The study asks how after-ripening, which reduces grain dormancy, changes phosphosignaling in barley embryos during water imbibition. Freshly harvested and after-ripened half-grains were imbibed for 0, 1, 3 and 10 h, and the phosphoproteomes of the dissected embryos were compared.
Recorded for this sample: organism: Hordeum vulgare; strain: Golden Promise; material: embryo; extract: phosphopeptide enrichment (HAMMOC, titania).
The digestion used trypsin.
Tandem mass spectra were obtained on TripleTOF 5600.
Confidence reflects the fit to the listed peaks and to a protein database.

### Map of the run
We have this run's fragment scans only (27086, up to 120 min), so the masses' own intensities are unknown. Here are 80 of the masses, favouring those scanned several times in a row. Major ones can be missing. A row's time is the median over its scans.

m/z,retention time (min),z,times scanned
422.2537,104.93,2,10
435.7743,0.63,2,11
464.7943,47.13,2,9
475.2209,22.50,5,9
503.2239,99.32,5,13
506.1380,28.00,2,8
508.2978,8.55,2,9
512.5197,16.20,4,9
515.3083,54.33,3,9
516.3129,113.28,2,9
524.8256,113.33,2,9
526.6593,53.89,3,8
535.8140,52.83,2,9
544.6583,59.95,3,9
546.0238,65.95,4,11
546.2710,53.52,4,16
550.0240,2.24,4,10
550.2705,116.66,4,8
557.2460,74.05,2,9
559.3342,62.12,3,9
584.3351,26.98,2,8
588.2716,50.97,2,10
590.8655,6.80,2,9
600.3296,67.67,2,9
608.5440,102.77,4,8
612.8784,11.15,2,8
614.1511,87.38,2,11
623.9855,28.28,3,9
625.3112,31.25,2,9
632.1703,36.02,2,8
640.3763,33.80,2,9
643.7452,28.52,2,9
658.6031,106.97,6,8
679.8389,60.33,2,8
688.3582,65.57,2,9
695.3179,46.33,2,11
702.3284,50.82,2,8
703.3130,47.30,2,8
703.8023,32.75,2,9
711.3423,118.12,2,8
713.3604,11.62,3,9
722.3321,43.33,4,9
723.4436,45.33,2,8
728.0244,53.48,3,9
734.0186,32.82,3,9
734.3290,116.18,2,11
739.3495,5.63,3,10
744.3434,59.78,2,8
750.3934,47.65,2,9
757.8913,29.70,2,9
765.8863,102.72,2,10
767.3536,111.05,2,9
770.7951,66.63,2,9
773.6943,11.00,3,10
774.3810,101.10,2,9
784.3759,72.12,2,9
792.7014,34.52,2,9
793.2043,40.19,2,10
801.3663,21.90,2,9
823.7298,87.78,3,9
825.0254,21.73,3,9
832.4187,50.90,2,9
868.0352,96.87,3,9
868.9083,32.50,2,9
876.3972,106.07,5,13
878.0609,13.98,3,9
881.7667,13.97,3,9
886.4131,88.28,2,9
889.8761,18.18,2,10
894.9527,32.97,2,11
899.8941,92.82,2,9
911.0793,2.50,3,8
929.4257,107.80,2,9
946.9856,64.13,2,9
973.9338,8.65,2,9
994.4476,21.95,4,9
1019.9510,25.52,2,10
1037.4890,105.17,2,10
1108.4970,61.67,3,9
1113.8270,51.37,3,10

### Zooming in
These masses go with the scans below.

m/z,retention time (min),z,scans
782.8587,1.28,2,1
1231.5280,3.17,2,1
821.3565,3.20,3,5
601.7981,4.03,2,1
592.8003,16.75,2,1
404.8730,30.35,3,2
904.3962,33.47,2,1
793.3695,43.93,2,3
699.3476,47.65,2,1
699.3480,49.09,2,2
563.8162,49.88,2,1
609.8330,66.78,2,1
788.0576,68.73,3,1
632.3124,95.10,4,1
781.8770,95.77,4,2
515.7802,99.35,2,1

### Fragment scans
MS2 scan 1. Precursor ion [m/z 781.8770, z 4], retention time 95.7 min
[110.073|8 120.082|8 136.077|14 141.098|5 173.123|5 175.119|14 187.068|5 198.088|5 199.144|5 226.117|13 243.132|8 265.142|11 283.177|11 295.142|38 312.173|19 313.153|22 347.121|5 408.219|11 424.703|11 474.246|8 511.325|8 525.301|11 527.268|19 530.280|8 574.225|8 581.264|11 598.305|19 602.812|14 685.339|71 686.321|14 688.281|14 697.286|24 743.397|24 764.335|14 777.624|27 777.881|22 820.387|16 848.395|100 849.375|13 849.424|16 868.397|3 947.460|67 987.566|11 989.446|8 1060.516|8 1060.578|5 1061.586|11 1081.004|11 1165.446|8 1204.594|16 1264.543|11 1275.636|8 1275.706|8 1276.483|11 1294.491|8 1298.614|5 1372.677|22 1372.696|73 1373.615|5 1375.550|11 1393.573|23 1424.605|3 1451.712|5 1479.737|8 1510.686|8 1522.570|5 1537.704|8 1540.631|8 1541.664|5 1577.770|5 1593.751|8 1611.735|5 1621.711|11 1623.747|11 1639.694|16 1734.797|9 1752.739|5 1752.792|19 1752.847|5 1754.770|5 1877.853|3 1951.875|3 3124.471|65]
Ranked matches:
1. ESLC[Glutathione]VREGDVFVIPAGSIVYSANTHR: 75%
Labelled peaks:
mz,ion
110.073,immonium H
120.082,immonium F
136.077,immonium Y
175.119,y1
226.117,internal PAG
312.173,y2
424.703,y7++
474.246,y8++
525.301,internal PAGSIV
527.268,y4
598.305,y5
602.812,y11++
685.339,y6
688.281,b10-H2O++
697.286,b10++
743.397,y14++
777.624,precursor-NH3++++
777.881,precursor-NH3++++ M+1
848.395,y7
868.397,b13-NH3++
947.460,y8
989.446,b16++
1081.004,b18-NH3++
1204.594,y11
1275.636,y12
1276.483,b9-H2O
1294.491,b9
1372.696,y13
1375.550,b10-H2O
1393.573,b10
1540.631,b11
1621.711,b12-H2O
1639.694,b12
1734.797,b13-H2O
1752.792,b13
3124.471,precursor

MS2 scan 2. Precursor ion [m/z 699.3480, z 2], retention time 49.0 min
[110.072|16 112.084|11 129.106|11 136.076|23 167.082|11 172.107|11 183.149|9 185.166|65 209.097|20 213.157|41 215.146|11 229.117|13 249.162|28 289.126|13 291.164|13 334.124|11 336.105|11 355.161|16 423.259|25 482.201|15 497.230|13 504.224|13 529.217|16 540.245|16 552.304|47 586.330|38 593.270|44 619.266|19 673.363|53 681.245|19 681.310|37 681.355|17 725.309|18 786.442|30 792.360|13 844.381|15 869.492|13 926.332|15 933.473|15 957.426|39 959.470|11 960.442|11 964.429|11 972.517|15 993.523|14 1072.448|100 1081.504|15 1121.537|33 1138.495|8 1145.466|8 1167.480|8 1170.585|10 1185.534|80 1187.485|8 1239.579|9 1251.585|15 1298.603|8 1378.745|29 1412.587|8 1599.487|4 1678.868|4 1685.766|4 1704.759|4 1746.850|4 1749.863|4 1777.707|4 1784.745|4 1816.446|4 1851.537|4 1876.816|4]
Ranked matches:
1. VLLDM[Oxidation]EEEYIK: 99%
Labelled peaks:
mz,ion
136.076,immonium Y
185.166,a2
213.157,b2
423.259,y3
552.304,y4
593.270,y9++
681.355,y5
957.426,y7
1072.448,y8
1138.495,b9
1185.534,y9
1251.585,b10
1298.603,y10
Probably mixed in: LYGMM[Oxidation]LSPNVTR/2 at m/z 699.35, with y5 586.330, y6 673.363, y7 786.442, y10 1121.537

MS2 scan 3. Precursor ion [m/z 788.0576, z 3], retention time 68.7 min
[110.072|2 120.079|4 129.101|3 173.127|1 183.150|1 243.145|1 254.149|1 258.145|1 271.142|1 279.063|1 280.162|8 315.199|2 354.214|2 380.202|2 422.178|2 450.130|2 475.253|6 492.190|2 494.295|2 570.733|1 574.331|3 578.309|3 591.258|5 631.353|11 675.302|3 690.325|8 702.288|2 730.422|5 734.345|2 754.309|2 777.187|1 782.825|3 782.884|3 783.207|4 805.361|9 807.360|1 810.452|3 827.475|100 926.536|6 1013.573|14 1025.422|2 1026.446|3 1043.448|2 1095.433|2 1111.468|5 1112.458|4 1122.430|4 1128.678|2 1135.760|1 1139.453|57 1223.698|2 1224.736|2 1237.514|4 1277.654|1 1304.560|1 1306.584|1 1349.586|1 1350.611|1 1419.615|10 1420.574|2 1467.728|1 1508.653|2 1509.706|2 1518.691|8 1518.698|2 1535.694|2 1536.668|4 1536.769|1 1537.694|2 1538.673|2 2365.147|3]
Ranked matches: none found

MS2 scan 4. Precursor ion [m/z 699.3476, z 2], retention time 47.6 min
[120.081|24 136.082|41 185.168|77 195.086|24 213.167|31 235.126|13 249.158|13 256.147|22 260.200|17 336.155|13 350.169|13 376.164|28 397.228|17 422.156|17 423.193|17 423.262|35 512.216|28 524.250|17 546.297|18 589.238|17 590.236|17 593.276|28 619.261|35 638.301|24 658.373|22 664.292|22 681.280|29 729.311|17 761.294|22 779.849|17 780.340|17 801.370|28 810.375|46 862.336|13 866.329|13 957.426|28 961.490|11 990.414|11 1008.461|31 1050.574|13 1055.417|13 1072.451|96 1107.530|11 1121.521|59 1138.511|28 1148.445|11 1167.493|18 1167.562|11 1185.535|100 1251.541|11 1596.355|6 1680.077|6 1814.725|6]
Same precursor as scan 2. Shared peaks include that scan's b9, y3, y7, y8, y9 and y9++.
Ranked matches:
1. VLLDM[Oxidation]EEEYIK: 99%
Labelled peaks:
mz,ion
185.168,a2
260.200,y2
422.156,internal EEY
423.262,y3
593.276,y9++
810.375,y6
957.426,y7
1008.461,y8-CH4SO
1055.417,y8-NH3
1072.451,y8
1138.511,b9
1185.535,y9

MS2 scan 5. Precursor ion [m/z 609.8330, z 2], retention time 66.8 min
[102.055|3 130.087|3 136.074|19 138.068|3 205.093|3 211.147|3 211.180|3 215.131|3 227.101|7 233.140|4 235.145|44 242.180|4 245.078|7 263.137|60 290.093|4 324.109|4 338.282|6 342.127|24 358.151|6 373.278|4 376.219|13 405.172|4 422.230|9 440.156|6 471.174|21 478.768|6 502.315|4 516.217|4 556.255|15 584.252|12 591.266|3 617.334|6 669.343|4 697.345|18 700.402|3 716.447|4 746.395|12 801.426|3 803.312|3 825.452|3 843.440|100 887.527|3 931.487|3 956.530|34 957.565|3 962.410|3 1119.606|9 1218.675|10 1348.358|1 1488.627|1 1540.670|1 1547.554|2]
Ranked matches:
1. VYLPEDELLK: 99%
Labelled peaks:
mz,ion
102.055,immonium E
130.087,y1-NH3
136.074,immonium Y
227.101,internal PE
235.145,a2
245.078,internal ED
263.137,b2
342.127,internal PED
373.278,y3
376.219,b3
422.230,y7++
478.768,y8++
502.315,y4
584.252,internal PEDEL
746.395,y6
825.452,y7-H2O
843.440,y7
956.530,y8
1119.606,y9

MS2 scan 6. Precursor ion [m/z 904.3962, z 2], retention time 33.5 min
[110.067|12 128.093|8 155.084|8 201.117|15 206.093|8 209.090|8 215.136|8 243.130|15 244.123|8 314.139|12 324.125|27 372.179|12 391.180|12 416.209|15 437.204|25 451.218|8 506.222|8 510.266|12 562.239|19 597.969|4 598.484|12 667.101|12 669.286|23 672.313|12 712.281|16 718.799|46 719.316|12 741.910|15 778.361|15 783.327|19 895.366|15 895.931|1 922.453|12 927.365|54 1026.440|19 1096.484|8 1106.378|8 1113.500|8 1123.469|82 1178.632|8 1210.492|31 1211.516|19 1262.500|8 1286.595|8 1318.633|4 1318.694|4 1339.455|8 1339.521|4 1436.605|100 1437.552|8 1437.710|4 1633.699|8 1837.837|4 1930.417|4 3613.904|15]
Ranked matches:
1. ELEPESPVSQC[Carbamidomethyl]DFDR: 99%
Labelled peaks:
mz,ion
215.136,a2
243.130,b2
372.179,b3
451.218,b4-H2O
562.239,y9++
712.281,y5
718.799,y12++
783.327,y13++
927.365,y7
1026.440,y8
1123.469,y9
1210.492,y10
1436.605,y12
1633.699,b14

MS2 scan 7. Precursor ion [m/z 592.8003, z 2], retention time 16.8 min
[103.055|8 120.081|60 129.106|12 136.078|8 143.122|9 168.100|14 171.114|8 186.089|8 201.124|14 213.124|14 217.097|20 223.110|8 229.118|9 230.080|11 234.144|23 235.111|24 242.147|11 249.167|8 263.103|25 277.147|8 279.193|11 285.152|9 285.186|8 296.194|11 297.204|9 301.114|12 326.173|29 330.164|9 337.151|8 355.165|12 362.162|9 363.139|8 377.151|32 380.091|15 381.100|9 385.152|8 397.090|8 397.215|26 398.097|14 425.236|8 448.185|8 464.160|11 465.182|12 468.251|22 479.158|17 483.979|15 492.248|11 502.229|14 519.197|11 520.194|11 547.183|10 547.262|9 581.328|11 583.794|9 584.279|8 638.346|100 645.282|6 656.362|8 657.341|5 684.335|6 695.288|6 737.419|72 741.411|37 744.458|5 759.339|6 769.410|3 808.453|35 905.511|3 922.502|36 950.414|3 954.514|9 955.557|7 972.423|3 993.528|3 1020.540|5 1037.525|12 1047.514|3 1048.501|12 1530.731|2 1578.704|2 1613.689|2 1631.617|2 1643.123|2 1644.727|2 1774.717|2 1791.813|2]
Ranked matches:
1. FDNAVGLAYSK: 99%
Labelled peaks:
mz,ion
120.081,immonium F
136.078,immonium Y
171.114,internal AV
186.089,internal NA
234.144,y2
235.111,a2
263.103,b2
301.114,internal DNA
377.151,b3
397.215,y3
448.185,b4
468.251,y4
581.328,y5
583.794,precursor-H2O++
584.279,precursor-NH3++
638.346,y6
737.419,y7
808.453,y8
922.502,y9
1037.525,y10

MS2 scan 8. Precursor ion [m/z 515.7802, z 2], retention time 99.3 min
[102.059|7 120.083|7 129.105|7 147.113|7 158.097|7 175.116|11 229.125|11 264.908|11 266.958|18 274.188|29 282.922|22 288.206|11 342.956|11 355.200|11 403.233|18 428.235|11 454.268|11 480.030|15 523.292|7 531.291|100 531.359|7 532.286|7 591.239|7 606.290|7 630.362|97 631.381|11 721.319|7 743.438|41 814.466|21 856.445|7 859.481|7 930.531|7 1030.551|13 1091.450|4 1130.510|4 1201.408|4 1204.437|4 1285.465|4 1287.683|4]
Ranked matches:
1. ESALVQEVR: 99%
Labelled peaks:
mz,ion
175.116,y1
274.188,y2
403.233,y3
531.291,y4
630.362,y5
743.438,y6
814.466,y7
856.445,b8
1030.551,precursor

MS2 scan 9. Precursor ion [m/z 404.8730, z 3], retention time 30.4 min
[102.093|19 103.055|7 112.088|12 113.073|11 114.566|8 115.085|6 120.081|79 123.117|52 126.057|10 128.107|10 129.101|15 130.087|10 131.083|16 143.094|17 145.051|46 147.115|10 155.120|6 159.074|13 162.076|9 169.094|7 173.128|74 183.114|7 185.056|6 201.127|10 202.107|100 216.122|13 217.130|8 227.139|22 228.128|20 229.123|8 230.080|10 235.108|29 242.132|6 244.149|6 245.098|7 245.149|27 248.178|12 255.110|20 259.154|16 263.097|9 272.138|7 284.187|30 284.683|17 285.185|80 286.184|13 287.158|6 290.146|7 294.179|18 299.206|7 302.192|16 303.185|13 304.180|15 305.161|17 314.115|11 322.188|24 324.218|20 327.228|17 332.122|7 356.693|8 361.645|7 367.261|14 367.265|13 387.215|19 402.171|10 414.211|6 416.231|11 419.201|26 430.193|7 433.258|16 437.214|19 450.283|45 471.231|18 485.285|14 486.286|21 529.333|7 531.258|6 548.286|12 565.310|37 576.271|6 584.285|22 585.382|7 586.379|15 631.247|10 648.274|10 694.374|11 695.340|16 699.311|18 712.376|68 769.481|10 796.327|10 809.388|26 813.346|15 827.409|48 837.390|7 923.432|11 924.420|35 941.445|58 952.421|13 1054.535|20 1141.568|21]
Ranked matches:
1. ASLNDFDRFK: 99%
Labelled peaks:
mz,ion
112.088,immonium R-NH3
120.081,immonium F
129.101,y1-H2O
130.087,y1-NH3
131.083,a2
147.115,y1
159.074,b2
217.130,y3-NH3++
294.179,y2
356.693,y5++
414.211,y6++
430.193,internal SLND
433.258,y3-NH3
450.283,y3
471.231,y7++
548.286,y4-NH3
565.310,y4
694.374,y5-H2O
695.340,y5-NH3
712.376,y5
809.388,y6-H2O
827.409,y6
923.432,y7-H2O
924.420,y7-NH3
941.445,y7
1054.535,y8
1141.568,y9

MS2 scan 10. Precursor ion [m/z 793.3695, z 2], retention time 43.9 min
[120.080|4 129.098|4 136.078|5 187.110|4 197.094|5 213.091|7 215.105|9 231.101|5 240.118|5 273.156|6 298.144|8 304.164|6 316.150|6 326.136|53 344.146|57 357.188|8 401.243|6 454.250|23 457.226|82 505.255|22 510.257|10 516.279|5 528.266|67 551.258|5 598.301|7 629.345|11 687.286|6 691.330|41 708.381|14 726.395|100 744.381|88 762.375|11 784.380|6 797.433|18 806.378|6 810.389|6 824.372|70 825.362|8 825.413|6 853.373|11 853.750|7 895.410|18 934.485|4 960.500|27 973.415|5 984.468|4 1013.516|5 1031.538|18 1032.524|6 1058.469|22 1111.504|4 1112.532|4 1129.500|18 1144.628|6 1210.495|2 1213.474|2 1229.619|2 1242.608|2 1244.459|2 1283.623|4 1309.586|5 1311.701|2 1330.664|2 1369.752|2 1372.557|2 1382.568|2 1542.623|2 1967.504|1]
Ranked matches:
1. [Acetyl]-ATELAYAPPMKS[Phospho]GK: 99%
Labelled peaks:
mz,ion
136.078,immonium Y
187.110,a2
197.094,b2-H2O
215.105,b2
273.156,y3-H3PO4
316.150,a3
326.136,b3-H2O
344.146,b3
401.243,y4-H3PO4
454.250,internal PPMK
457.226,b4
510.257,b5-H2O
516.279,y10-H3PO4++
528.266,b5
629.345,y6-H3PO4
691.330,b6
726.395,y7-H3PO4
744.381,precursor-H3PO4++
762.375,b7
784.380,precursor-H2O++
797.433,y8-H3PO4
806.378,y7-H2O
824.372,y7
895.410,y8
960.500,y9-H3PO4
1031.538,y10-H3PO4
1058.469,y9
1111.504,y10-H2O
1129.500,y10
1144.628,y11-H3PO4
1242.608,y11

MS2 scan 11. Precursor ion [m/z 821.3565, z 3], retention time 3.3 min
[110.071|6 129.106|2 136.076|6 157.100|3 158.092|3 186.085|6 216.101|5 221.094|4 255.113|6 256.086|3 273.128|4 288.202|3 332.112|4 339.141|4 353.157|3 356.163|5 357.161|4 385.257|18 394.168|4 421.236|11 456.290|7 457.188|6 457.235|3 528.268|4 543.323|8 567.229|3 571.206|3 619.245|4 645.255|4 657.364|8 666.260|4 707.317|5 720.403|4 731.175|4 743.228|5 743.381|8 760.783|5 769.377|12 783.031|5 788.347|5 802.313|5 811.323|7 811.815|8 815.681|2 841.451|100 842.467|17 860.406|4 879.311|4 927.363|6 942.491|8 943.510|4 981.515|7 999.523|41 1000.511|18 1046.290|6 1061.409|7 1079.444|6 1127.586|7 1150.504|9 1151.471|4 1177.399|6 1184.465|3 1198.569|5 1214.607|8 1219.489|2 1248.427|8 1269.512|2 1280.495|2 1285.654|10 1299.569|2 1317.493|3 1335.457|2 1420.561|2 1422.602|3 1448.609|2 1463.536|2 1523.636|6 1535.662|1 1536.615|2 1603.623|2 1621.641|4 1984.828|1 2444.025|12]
Ranked matches:
1. NAS[Phospho]TSSDM[Oxidation]SSLASQGTPSNSAPLR: 30%
2. NASTS[Phospho]SDM[Oxidation]SSLASQGTPSNSAPLR: 30%
3. NASTSS[Phospho]DM[Oxidation]SSLASQGTPSNSAPLR: 20%
4. NAST[Phospho]SSDM[Oxidation]SSLASQGTPSNSAPLR: 15%
Labelled peaks for the first candidate:
mz,ion
158.092,a2
186.085,b2
255.113,b3-H3PO4
288.202,y2
356.163,b4-H3PO4
385.257,y3
421.236,y8++
456.290,y4
543.323,y5
645.255,b7-H3PO4
657.364,y6
743.228,b7
743.381,y15++
815.681,precursor-NH3+++
841.451,y8
860.406,y17++
879.311,b9-H3PO4
942.491,y9
981.515,y10-H2O
999.523,y10
1079.444,b11-H3PO4
1127.586,y11
1177.399,b11
1214.607,y12
1248.427,b12
1285.654,y13
1335.457,b13
1422.602,b15-H3PO4
1463.536,b14
1523.636,b16-H3PO4
1603.623,b16-H2O

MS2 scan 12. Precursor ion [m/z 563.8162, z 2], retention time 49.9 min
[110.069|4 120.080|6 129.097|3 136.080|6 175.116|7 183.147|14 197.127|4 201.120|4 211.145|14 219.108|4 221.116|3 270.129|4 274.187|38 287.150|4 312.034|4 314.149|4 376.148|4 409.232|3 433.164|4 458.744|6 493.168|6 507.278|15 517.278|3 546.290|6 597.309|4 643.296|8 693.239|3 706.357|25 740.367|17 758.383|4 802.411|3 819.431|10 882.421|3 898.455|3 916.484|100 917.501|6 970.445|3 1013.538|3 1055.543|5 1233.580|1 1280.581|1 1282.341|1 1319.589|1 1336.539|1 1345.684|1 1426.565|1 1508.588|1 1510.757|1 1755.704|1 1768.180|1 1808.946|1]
Ranked matches:
1. LPPLGPYDVR: 99%
Labelled peaks:
mz,ion
175.116,y1
183.147,a2
211.145,b2
274.187,y2
376.148,internal PYD
458.744,y8++
507.278,y9++
706.357,y6
802.411,y7-NH3
819.431,y7
916.484,y8
1013.538,y9

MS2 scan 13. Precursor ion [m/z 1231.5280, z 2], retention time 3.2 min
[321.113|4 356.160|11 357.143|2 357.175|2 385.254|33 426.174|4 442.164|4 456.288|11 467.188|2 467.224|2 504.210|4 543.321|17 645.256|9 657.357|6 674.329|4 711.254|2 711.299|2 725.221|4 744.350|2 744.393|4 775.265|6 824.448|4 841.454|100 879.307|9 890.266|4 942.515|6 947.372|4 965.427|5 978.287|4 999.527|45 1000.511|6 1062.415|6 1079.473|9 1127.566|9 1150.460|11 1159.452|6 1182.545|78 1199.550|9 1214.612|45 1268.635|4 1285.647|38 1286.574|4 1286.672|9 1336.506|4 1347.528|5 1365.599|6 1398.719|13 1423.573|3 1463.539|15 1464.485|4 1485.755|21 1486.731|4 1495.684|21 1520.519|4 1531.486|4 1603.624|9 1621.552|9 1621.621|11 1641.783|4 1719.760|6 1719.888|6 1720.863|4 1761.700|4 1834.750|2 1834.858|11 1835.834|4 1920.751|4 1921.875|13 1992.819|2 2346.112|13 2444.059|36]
Ranked matches:
1. NASTS[Phospho]SDM[Oxidation]SSLASQGTPSNSAPLR: 45%
2. NAS[Phospho]TSSDM[Oxidation]SSLASQGTPSNSAPLR: 30%
3. NAST[Phospho]SSDM[Oxidation]SSLASQGTPSNSAPLR: 20%
Labelled peaks for the first candidate:
mz,ion
356.160,b4-H2O
357.143,b4-NH3
385.254,y3
456.288,y4
543.321,y5
645.256,b7-H3PO4
657.357,y6
725.221,b7-H2O
744.393,y7
841.454,y8
879.307,b9-H3PO4
890.266,b8
942.515,y9
999.527,y10
1127.566,y11
1150.460,b12-H3PO4
1182.545,precursor-H3PO4++
1214.612,y12
1268.635,y13-NH3
1285.647,y13
1398.719,y14
1463.539,b14
1485.755,y15
1603.624,b16-H2O
1621.621,b16
1834.858,y18
1921.875,y19

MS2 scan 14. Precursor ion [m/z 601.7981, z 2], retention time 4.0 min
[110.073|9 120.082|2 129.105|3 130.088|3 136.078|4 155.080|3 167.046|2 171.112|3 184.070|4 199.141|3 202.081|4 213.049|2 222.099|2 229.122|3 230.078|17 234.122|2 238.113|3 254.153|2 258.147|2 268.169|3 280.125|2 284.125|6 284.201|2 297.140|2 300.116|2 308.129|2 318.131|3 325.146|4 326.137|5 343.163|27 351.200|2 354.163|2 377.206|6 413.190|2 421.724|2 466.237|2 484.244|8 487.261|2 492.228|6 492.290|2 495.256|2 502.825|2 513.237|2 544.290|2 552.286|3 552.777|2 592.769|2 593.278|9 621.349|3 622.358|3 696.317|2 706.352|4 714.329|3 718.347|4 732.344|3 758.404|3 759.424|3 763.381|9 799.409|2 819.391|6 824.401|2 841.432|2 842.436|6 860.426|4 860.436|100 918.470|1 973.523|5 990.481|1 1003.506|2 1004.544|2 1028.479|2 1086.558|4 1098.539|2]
Ranked matches:
1. NDLPGLTDTEK: 99%
Labelled peaks:
mz,ion
130.088,y1-NH3
155.080,internal PG
171.112,internal GL
202.081,a2
213.049,b2-NH3
230.078,b2
258.147,y2-H2O
297.140,y5++
318.131,internal TDT
325.146,b3-H2O
326.137,b3-NH3
343.163,b3
377.206,y3
421.724,y8-H2O++
484.244,internal PGLTD
487.261,y9++
492.228,y4
593.278,y5
706.352,y6
763.381,y7
842.436,y8-H2O
860.436,y8
973.523,y9

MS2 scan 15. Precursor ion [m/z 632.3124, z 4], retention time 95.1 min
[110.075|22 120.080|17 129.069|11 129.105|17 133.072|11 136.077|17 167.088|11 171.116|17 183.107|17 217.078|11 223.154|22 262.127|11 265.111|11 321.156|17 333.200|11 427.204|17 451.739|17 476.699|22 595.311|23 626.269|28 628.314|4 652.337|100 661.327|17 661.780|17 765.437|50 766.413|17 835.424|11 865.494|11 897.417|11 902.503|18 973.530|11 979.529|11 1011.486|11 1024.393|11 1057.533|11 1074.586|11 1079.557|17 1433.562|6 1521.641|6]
Ranked matches:
1. QESDRHTDALDAITAHLGIGSYR: 90%
Labelled peaks:
mz,ion
136.077,immonium Y
321.156,y2-NH3
451.739,y8++
476.699,b8-NH3++
595.311,y5
626.269,b11-NH3++
652.337,y6
661.780,b12-NH3++
765.437,y7
973.530,y9
1057.533,y10-NH3
1074.586,y10

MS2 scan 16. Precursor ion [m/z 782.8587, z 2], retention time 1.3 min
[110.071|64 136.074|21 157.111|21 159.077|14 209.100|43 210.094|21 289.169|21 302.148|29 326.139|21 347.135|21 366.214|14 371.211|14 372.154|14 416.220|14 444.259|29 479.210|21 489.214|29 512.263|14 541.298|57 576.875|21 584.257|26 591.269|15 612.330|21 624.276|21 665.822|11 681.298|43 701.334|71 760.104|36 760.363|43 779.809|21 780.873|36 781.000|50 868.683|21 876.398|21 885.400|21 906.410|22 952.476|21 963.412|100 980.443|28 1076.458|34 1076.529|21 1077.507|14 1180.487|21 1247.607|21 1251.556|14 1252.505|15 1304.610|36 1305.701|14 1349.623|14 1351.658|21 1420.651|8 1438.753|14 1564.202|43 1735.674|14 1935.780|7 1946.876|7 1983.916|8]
Ranked matches:
1. YPGGNLGGPAYGGDNR: 90%
Labelled peaks:
mz,ion
136.074,immonium Y
157.111,y1-H2O
289.169,y2
489.214,b5
681.298,y6
701.334,y15++
906.410,y9
1076.529,y11
1247.607,y13
1304.610,y14

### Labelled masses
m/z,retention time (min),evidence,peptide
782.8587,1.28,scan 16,YPGGNLGGPAYGGDNR
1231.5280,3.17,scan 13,NASTS[Phospho]SDM[Oxidation]SSLASQGTPSNSAPLR (site uncertain)
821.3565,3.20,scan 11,NAS[Phospho]TSSDM[Oxidation]SSLASQGTPSNSAPLR (site uncertain)
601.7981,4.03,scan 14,NDLPGLTDTEK
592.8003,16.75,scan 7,FDNAVGLAYSK
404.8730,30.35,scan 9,ASLNDFDRFK
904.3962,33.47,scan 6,ELEPESPVSQC[Carbamidomethyl]DFDR
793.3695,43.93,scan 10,[Acetyl]-ATELAYAPPMKS[Phospho]GK
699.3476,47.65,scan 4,VLLDM[Oxidation]EEEYIK
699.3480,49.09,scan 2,VLLDM[Oxidation]EEEYIK
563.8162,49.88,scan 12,LPPLGPYDVR
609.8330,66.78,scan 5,VYLPEDELLK
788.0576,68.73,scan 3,not assigned
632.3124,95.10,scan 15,QESDRHTDALDAITAHLGIGSYR
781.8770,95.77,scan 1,ESLC[Glutathione]VREGDVFVIPAGSIVYSANTHR (uncertain)
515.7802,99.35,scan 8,ESALVQEVR